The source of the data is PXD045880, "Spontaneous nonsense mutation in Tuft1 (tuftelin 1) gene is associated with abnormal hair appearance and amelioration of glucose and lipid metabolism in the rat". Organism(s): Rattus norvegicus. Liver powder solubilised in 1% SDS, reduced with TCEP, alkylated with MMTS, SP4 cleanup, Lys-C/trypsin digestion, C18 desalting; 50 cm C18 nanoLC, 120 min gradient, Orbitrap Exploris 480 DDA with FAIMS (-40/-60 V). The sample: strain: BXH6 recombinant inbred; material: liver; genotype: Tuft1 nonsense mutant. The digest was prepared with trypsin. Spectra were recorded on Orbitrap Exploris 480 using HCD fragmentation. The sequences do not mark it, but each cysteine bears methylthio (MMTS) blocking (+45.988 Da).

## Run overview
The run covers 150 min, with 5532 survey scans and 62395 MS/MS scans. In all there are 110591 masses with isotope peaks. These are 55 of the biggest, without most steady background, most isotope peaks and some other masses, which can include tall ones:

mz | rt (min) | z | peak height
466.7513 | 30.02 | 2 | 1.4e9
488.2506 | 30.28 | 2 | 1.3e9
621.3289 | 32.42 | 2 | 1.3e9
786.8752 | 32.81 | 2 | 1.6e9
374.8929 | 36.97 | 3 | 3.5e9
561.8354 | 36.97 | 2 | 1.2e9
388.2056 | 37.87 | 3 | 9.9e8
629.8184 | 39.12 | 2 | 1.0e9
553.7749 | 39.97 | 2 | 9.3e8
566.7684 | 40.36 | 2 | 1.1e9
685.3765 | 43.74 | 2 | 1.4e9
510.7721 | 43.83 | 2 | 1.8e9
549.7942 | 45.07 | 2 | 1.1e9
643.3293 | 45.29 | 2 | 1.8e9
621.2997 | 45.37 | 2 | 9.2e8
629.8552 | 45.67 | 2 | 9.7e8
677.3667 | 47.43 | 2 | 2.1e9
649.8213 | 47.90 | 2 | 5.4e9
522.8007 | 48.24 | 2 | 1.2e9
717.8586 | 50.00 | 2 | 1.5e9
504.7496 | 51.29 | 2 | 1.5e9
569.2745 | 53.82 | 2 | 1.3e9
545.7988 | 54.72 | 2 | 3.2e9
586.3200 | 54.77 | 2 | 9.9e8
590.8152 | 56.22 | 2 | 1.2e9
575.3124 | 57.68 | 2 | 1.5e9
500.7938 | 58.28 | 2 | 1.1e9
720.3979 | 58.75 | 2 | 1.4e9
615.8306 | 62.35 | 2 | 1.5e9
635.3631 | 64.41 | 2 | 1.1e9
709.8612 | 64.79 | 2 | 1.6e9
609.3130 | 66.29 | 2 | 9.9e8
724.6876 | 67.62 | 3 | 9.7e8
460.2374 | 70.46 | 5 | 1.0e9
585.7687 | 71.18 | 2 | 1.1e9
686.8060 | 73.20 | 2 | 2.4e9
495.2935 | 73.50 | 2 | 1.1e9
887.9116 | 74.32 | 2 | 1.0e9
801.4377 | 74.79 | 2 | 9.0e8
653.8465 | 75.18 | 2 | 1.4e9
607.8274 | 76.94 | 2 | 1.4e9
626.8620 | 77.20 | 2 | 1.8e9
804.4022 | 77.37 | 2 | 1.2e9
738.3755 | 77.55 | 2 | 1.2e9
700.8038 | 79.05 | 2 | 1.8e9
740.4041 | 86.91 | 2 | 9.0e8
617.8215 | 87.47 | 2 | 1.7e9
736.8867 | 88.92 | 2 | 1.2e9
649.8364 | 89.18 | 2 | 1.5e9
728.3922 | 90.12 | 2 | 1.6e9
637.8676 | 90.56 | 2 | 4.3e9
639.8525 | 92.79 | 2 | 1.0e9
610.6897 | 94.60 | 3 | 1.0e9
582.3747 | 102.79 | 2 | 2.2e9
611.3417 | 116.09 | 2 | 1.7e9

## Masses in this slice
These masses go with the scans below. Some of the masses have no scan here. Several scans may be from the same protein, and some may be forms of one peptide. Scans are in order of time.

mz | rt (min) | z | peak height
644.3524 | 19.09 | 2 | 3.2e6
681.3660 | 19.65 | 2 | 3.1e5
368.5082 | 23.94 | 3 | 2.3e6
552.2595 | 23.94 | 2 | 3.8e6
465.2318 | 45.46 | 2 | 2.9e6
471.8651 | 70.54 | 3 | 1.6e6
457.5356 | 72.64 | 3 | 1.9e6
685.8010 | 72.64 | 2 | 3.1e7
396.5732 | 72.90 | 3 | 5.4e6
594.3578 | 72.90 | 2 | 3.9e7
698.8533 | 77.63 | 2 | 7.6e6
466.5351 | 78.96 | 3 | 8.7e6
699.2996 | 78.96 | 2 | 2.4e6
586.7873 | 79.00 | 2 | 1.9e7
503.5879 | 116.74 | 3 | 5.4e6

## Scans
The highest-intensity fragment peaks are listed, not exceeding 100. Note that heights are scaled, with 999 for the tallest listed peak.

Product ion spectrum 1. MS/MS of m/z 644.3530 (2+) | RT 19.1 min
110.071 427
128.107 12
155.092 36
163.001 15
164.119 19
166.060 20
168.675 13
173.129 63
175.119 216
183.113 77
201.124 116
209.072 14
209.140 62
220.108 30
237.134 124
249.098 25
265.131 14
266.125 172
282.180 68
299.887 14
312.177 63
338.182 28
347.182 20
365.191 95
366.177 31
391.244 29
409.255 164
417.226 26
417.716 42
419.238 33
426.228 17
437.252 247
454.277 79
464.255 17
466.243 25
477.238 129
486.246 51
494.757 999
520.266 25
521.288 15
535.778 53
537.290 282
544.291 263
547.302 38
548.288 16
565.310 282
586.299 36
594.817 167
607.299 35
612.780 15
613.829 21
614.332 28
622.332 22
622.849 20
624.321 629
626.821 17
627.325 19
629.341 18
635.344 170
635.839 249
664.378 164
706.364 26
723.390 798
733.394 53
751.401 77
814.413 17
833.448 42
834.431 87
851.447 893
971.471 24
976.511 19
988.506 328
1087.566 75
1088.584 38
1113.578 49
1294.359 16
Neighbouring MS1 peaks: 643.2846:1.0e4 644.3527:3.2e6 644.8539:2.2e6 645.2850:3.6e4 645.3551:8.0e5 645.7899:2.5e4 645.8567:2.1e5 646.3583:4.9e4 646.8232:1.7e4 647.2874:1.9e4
Possible sequences:
1. VTVHQVSPQHR | near certain
Source protein: Regulator of microtubule dynamics protein 2 (Rmdn2, Q498D5)
Matched peaks:
110.071,imm H
173.129,a2
175.119,y1
183.113,b2-H2O
201.124,b2
209.140,VH-CO internal
237.134,VH internal
266.125,HQ internal
282.180,b3-H2O
312.177,y2
338.182,TVH internal
365.191,VHQ internal
409.255,a4
417.226,y7-H2O++
417.716,y7-NH3++
419.238,b4-H2O
426.228,y7++
437.252,b4
466.243,TVHQ internal
486.246,y8-NH3++
494.757,y8++
520.266,y4-NH3
535.778,y9-NH3++
537.290,y4
544.291,y9++
547.302,b5-H2O
548.288,b5-NH3
565.310,b5
586.299,y10-NH3++
594.817,y10++
607.299,y5-NH3
624.321,y5
635.344,precursor-H2O++
635.839,precursor-NH3++
664.378,b6
706.364,y6-NH3
723.390,y6
733.394,b7-H2O
851.447,y7
971.471,y8-NH3
988.506,y8
1087.566,y9
1113.578,b10

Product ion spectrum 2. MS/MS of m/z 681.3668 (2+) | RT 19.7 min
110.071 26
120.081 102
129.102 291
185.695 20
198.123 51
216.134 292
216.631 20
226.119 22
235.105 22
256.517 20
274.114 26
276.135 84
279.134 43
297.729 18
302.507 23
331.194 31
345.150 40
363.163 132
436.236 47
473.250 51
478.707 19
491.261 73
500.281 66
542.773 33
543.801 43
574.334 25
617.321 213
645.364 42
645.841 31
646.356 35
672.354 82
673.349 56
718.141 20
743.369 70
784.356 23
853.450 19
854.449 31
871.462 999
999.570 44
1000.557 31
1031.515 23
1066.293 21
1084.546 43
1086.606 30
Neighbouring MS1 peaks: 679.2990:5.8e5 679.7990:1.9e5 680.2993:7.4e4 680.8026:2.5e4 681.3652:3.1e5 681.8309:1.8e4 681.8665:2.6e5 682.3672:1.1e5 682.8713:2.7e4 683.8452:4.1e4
Possible sequences:
1. AGFSKPEASRPSK | near certain
Source protein: NADH:ubiquinone oxidoreductase subunit V3 (Ndufv3, G3V644)
Matched peaks:
120.081,imm F
129.102,y1-H2O
216.134,y2-H2O
235.105,FS internal
276.135,b3
331.194,y3
345.150,b4-H2O
363.163,b4
436.236,y8++
473.250,b5-H2O
491.261,b5
500.281,y9++
543.801,y10++
574.334,y5
617.321,y11++
645.364,y6
645.841,y12++
672.354,precursor-H2O++
853.450,y8-H2O
854.449,y8-NH3
871.462,y8
999.570,y9
1031.515,b10
1086.606,y10

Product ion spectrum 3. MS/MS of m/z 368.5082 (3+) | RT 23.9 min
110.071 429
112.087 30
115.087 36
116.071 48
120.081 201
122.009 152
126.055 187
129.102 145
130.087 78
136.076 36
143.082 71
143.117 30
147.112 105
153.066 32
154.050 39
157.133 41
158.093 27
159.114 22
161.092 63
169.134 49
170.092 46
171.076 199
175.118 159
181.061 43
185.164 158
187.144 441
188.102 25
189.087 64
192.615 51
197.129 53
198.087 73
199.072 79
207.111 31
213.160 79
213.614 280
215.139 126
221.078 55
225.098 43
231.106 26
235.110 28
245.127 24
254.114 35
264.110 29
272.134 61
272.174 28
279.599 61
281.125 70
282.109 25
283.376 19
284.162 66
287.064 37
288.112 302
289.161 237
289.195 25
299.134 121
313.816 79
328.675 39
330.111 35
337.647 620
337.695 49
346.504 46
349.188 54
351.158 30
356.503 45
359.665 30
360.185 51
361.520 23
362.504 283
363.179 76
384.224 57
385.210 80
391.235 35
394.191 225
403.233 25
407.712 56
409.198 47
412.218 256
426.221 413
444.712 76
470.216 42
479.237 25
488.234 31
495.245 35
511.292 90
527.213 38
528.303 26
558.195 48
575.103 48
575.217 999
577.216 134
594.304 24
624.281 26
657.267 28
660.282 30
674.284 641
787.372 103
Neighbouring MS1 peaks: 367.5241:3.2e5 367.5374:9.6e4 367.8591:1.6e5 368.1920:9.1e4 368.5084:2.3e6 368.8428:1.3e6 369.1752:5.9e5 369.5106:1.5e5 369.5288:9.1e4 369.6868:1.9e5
Possible sequences:
1. QSTIVCHNR | near certain
Source protein: DNA damage-binding protein 1 (Ddb1, Q9ESW0)
Matched peaks:
110.071,imm H
112.087,imm R-NH3
158.093,y1-NH3
161.092,ST-CO internal
171.076,ST-H2O internal
175.118,y1
185.164,IV-CO internal
187.144,TI-CO internal
188.102,a2
189.087,ST internal
197.129,TI-H2O internal
198.087,b2-H2O
199.072,b2-NH3
213.160,IV internal
213.614,y3++
215.139,TI internal
272.134,y2-NH3
279.599,y4-NH3++
287.064,CH internal
288.112,y4++
289.161,y2
299.134,b3-H2O
337.647,y5++
362.504,precursor-H2O+++
394.191,y6++
409.198,y3-NH3
412.218,b4-H2O
426.221,y3
444.712,y7++
488.234,y8++
511.292,b5-H2O
558.195,y4-NH3
575.217,y4
657.267,y5-NH3
660.282,b6-H2O
674.284,y5
787.372,y6

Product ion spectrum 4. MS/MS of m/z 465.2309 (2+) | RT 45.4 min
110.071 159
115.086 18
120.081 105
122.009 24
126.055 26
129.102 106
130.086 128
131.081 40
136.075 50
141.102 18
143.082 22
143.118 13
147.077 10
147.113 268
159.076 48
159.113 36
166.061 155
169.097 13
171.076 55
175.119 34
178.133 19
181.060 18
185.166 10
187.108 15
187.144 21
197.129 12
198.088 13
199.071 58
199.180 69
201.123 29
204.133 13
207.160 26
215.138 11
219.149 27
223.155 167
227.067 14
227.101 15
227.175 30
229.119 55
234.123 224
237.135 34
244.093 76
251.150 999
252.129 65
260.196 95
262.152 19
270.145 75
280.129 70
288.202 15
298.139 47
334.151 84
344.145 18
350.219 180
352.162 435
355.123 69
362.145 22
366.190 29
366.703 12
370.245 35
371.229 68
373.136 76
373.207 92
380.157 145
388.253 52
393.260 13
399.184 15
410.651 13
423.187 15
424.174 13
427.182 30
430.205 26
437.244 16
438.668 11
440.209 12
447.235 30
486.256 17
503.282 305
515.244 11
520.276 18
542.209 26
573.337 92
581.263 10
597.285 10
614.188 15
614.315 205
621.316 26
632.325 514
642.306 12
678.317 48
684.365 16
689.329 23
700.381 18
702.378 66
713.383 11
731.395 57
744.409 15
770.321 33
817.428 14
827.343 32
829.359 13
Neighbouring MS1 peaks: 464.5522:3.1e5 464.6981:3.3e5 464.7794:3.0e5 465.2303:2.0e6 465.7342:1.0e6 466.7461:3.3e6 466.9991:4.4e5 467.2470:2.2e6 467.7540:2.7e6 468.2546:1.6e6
Possible sequences:
1. (pyro)-QSVEDQIK | near certain
Source protein: Cytochrome P450 2B3 (Cyp2b3, P13107)
Matched peaks:
129.102,y1-H2O
130.086,y1-NH3
147.113,y1
171.076,a2
181.060,b2-H2O
199.071,b2
260.196,y2
270.145,a3
280.129,b3-H2O
298.139,b3
344.145,VED internal
355.123,EDQ-H2O internal
370.245,y3-H2O
371.229,y3-NH3
373.136,EDQ internal
388.253,y3
399.184,a4
427.182,b4
486.256,y4-NH3
503.282,y4
542.209,b5
614.315,y5-H2O
632.325,y5
713.383,y6-H2O
731.395,y6

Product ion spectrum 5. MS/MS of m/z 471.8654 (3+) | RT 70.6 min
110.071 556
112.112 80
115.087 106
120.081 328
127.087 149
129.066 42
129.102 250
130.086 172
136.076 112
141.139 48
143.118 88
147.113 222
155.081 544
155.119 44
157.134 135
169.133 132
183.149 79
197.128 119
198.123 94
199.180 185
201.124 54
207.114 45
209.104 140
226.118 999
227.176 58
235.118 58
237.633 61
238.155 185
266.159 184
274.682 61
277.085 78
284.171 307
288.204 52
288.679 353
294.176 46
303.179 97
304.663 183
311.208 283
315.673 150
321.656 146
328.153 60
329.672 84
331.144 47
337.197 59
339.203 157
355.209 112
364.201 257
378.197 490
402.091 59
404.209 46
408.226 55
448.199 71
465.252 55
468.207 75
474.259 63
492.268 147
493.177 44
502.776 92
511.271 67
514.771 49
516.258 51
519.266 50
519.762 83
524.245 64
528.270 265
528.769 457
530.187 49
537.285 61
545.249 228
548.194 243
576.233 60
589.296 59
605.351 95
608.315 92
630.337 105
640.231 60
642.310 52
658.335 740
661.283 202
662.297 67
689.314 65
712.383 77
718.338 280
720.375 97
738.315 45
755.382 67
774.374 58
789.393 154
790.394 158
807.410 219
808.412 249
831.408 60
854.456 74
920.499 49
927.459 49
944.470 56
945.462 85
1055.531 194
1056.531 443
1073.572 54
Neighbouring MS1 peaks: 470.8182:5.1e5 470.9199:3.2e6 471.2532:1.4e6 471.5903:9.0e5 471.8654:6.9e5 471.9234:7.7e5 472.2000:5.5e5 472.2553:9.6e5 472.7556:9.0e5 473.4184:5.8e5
Possible sequences:
1. M(ox)ESFELLCDHK | near certain
Source protein: Regulator of microtubule dynamics protein 2 (Rmdn2, Q498D5)
Matched peaks:
110.071,imm H
120.081,imm F
129.102,y1-H2O
130.086,y1-NH3
147.113,y1
266.159,y2-H2O
277.085,b2
284.171,y2
331.144,y5++
493.177,b4-H2O
530.187,y4-H2O
548.194,y4
576.233,b5-CH4SO
640.231,b5
661.283,y5
689.314,b6-CH4SO
774.374,y6

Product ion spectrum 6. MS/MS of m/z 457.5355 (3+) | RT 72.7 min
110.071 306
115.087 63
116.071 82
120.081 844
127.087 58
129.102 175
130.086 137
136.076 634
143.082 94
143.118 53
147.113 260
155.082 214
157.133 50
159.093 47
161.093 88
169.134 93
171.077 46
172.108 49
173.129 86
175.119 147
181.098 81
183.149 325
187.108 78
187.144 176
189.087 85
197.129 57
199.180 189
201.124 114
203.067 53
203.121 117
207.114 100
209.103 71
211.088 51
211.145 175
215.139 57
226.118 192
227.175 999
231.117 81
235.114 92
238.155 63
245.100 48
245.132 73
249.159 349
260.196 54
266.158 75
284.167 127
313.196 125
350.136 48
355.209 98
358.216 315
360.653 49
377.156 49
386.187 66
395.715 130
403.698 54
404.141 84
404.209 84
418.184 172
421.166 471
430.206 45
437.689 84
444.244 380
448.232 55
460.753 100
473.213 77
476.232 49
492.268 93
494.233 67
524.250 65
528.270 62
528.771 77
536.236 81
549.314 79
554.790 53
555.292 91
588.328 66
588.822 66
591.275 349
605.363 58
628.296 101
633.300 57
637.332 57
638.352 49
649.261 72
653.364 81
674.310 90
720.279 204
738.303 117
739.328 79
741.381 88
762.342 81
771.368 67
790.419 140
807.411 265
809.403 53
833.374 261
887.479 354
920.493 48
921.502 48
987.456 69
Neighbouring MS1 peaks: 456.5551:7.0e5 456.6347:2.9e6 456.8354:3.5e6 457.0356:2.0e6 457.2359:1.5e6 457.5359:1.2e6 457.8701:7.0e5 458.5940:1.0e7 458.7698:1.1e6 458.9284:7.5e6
Possible sequences:
1. FSDVSPM(ox)GLPCR | near certain
Source protein: Cytochrome P450 2B3 (Cyp2b3, P13107)
Matched peaks:
120.081,imm F
175.119,y1
207.114,a2
211.088,y3++
350.136,b3
386.187,y7-CH4SO++
404.141,y3-NH3
418.184,y7++
421.166,y3
536.236,b5
591.275,y5
633.300,b6
674.310,y6-CH4SO
738.303,y6
771.368,y7-CH4SO

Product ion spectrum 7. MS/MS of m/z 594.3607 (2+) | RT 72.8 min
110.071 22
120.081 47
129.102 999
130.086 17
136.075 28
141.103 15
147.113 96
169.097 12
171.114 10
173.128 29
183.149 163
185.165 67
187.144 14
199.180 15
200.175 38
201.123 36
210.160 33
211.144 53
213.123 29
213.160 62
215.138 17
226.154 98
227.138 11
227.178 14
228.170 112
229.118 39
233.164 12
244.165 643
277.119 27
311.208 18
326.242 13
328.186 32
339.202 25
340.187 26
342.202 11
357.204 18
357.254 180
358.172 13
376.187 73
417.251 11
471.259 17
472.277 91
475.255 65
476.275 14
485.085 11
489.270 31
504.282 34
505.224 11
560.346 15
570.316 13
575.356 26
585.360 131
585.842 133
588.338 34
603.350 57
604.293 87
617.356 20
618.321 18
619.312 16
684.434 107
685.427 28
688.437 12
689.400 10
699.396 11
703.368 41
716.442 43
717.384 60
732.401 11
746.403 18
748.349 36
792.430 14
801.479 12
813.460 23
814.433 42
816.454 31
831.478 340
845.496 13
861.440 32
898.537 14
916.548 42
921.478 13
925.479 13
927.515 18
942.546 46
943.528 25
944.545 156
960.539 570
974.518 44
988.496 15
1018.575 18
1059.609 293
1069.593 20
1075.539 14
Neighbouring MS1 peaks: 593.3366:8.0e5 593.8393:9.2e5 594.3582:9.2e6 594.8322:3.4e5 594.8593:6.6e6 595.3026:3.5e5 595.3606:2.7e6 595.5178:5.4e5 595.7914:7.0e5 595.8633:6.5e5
Possible sequences:
1. KVEFVLDLPK | near certain
Source protein: Acyl-coenzyme A synthetase ACSM2, mitochondrial (Acsm2, O70490)
Matched peaks:
120.081,imm F
129.102,y1-H2O
130.086,y1-NH3
147.113,y1
185.165,VL-CO internal
200.175,a2
201.123,VE-CO internal
210.160,b2-H2O
211.144,b2-NH3
213.160,VL internal
226.154,y2-H2O
227.138,y2-NH3
228.170,b2
229.118,VE internal
244.165,y2
277.119,EF internal
328.186,VLD internal
339.202,b3-H2O
340.187,b3-NH3
342.202,LDL internal
357.254,y3
376.187,VEF internal
472.277,y4
475.255,VEFV internal
489.270,EFVL internal
504.282,b4
575.356,a5
585.360,y5
585.842,precursor-NH3++
603.350,b5
684.434,y6
814.433,b7-NH3
916.548,a8
927.515,b8-NH3
944.545,b8
960.539,y8
1059.609,y9

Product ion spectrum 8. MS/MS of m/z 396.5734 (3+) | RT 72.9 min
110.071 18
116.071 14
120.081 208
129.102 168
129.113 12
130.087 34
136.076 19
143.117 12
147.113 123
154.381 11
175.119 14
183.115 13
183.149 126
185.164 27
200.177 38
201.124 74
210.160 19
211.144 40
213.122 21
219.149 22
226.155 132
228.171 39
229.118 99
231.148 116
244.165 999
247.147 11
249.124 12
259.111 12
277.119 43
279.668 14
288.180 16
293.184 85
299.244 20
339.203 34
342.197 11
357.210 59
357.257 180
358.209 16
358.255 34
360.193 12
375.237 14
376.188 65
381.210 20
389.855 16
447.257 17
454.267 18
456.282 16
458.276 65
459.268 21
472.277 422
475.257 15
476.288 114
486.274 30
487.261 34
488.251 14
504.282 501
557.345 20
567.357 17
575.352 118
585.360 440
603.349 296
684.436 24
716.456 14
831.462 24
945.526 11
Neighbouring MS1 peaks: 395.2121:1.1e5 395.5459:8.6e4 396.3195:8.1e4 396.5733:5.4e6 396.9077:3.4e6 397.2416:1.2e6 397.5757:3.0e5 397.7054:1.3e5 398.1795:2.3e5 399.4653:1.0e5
Same neutral mass as scan 7, at another charge and at about the same time. The peaks in common include scan 7's b2, b4, b5, y1, y2, y4, y5 and y6.
Possible sequences:
1. KVEFVLDLPK | near certain
Source protein: Acyl-coenzyme A synthetase ACSM2, mitochondrial (Acsm2, O70490)
Matched peaks:
120.081,imm F
129.102,y1-H2O
130.087,y1-NH3
147.113,y1
200.177,a2
201.124,VE-CO internal
210.160,b2-H2O
211.144,b2-NH3
226.155,y2-H2O
228.171,b2
229.118,VE internal
244.165,y2
249.124,EF-CO internal
277.119,EF internal
293.184,y5++
339.203,b3-H2O
357.210,b3
376.188,VEF internal
454.267,y4-H2O
472.277,y4
475.257,VEFV internal
476.288,a4
486.274,b4-H2O
504.282,b4
575.352,a5
585.360,y5
603.349,b5
684.436,y6
831.462,b7

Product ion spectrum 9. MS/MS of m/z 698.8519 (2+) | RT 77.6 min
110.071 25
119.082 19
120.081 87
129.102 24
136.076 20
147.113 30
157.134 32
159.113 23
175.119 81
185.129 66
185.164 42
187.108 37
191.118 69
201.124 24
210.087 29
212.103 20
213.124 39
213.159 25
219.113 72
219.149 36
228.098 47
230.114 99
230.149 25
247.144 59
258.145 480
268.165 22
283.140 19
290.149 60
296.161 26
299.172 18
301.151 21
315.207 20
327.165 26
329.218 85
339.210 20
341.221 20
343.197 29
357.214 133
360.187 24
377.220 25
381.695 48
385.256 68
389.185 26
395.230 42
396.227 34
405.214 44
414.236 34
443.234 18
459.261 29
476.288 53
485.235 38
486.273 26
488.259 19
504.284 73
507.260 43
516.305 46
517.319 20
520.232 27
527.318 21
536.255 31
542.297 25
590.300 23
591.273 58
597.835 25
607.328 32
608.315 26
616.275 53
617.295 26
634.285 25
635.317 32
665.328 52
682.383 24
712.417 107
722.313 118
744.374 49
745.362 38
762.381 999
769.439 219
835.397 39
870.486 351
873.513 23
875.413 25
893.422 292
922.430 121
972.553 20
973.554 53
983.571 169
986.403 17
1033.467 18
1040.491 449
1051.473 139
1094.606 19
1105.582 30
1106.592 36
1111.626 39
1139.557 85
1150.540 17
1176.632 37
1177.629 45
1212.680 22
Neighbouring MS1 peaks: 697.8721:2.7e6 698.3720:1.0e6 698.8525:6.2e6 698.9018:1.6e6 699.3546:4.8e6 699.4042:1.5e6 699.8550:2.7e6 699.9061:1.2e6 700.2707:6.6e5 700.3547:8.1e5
Possible sequences:
1. SGLVFMPGTTQMK | near certain
Source protein: Acyl-coenzyme A synthetase ACSM2, mitochondrial (Acsm2, O70490)
Matched peaks:
120.081,imm F
129.102,y1-H2O
147.113,y1
185.164,LV-CO internal
212.103,TQ-H2O internal
213.159,LV internal
219.149,VF-CO internal
230.114,TQ internal
230.149,a3
247.144,VF internal
258.145,b3
329.218,a4
357.214,b4
381.695,y7++
389.185,y3-NH3
476.288,a5
485.235,PGTTQ internal
486.273,b5-H2O
504.284,b5
507.260,y4
590.300,y5-H2O
607.328,a6
616.275,PGTTQM internal
635.317,b6
665.328,y6
744.374,y7-H2O
745.362,y7-NH3
762.381,y7
875.413,y8-H2O
893.422,y8
1040.491,y9
1139.557,y10

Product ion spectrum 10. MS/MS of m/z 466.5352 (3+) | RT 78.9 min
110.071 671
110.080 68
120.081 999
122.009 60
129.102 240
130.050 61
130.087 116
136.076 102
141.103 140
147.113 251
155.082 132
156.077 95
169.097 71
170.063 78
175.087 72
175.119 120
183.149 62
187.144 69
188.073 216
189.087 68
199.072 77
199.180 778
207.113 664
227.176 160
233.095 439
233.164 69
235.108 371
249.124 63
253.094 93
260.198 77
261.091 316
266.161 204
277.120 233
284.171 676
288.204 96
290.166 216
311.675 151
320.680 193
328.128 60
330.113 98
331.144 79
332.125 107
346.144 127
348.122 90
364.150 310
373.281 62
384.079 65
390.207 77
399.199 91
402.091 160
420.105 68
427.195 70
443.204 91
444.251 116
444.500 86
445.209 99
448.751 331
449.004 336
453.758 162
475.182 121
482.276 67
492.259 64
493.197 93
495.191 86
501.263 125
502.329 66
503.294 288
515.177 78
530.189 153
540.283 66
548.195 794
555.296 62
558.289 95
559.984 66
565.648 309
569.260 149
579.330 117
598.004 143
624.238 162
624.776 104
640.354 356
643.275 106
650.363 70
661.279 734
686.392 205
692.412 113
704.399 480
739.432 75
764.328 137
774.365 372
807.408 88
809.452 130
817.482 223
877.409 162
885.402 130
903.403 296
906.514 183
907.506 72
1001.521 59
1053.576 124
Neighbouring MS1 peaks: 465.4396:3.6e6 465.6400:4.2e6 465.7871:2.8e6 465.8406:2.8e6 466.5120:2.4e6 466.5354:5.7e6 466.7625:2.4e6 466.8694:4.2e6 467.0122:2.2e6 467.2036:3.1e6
Against scan 5, the neutral mass is about 15.99 Da lighter. Recurring here: scan 5's y1, y2, y4, y5, y5++ and y6. Shifted by that mass: that scan's b2 to 261.091, b5 to 624.238.
Possible sequences:
1. MESFELLCDHK | near certain
Source protein: Regulator of microtubule dynamics protein 2 (Rmdn2, Q498D5)
Matched peaks:
110.071,imm H
120.081,imm F
129.102,y1-H2O
130.087,y1-NH3
147.113,y1
233.095,a2
261.091,b2
266.161,y2-H2O
284.171,y2
330.113,b3-H2O
331.144,y5++
348.122,b3
364.150,ESF internal
399.199,y3
402.091,CDH internal
443.204,y7-H2O++
495.191,b4
515.177,LCDH internal
530.189,y4-H2O
548.195,y4
569.260,y9++
624.238,b5
624.776,y10-H2O++
643.275,y5-H2O
661.279,y5
774.365,y6
885.402,y7-H2O
903.403,y7

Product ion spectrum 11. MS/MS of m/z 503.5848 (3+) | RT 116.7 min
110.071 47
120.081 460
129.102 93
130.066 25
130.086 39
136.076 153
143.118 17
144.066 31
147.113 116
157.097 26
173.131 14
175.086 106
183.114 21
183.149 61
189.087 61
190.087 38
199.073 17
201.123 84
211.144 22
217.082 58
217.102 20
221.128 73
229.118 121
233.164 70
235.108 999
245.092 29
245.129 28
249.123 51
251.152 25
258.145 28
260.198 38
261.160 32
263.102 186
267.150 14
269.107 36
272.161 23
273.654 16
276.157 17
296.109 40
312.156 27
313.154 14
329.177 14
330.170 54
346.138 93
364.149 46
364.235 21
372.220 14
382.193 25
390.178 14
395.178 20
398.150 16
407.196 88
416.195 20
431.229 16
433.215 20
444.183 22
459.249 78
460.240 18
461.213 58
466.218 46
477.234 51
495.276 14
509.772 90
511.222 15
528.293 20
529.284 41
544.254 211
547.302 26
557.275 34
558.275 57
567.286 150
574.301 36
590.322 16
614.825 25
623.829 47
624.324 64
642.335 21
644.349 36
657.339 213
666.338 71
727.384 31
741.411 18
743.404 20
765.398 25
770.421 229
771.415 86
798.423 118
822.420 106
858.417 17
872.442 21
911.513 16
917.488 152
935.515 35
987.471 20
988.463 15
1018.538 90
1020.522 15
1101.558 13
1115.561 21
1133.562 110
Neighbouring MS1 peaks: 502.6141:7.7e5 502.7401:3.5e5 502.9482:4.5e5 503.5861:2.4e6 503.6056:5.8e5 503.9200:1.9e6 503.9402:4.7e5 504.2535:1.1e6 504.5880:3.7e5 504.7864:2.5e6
Possible sequences:
1. DFIDTFLLHMEK | near certain
Source protein: Cytochrome P450 2B3 (Cyp2b3, P13107)
Matched peaks:
110.071,imm H
120.081,imm F
129.102,y1-H2O
130.066,y2-NH3++
130.086,y1-NH3
147.113,y1
189.087,DT-CO internal
199.073,DT-H2O internal
201.123,ID-CO internal
217.082,DT internal
221.128,TF-CO internal
229.118,ID internal
233.164,FI-CO internal
235.108,a2
245.092,b2-H2O
249.123,TF internal
251.152,LH internal
258.145,y2-H2O
261.160,FI internal
263.102,b2
269.107,HM internal
276.157,y2
346.138,DTF-H2O internal
364.149,DTF internal
364.235,LLH internal
382.193,LHM internal
398.150,HME internal
407.196,y3
459.249,y7++
477.234,FIDT internal
495.276,LLHM internal
509.772,y8++
544.254,y4
558.275,y9-H2O++
567.286,y9++
614.825,y10-H2O++
623.829,y10++
657.339,y5
770.421,y6
917.488,y7
1018.538,y8
1115.561,y9-H2O
1133.562,y9
Probably co-isolated: FGANAILGVSLAVCK/3 at m/z 503.61, with y2 296.109, b4 390.178, y3 395.178, b5 461.213, y4 466.218, b6 574.301, y7 765.398, y8 822.420

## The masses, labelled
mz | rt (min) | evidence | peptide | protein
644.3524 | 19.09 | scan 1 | VTVHQVSPQHR | Rmdn2
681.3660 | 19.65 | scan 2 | AGFSKPEASRPSK | Ndufv3
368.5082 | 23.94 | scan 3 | QSTIVCHNR | Ddb1
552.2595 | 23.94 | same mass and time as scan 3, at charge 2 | QSTIVCHNR | Ddb1
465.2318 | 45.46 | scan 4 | (pyro)-QSVEDQIK | Cyp2b3
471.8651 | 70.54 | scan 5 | M(ox)ESFELLCDHK | Rmdn2
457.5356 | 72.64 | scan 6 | FSDVSPM(ox)GLPCR | Cyp2b3
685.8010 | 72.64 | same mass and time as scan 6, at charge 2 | FSDVSPM(ox)GLPCR | Cyp2b3
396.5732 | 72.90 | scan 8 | KVEFVLDLPK | Acsm2
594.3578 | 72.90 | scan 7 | KVEFVLDLPK | Acsm2
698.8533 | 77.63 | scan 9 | SGLVFMPGTTQMK | Acsm2
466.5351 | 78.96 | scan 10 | MESFELLCDHK | Rmdn2
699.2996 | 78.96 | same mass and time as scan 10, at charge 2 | MESFELLCDHK | Rmdn2
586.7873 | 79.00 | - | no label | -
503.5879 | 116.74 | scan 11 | DFIDTFLLHMEK | Cyp2b3

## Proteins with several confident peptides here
- Scans 1, 5 and 10: 2 peptides of Regulator of microtubule dynamics protein 2 (Rmdn2, Q498D5). These scans cover residues 115-125 and 199-209 of its 412 residues.
- Scans 4, 6 and 11: 3 peptides of Cytochrome P450 2B3 (Cyp2b3, P13107). These scans cover residues 140-147, 263-274 and 359-370 of its 491 residues.
- Scans 7, 8 and 9: 2 peptides of Acyl-coenzyme A synthetase ACSM2, mitochondrial (Acsm2, O70490). These scans cover residues 129-141 and 543-552 of its 572 residues.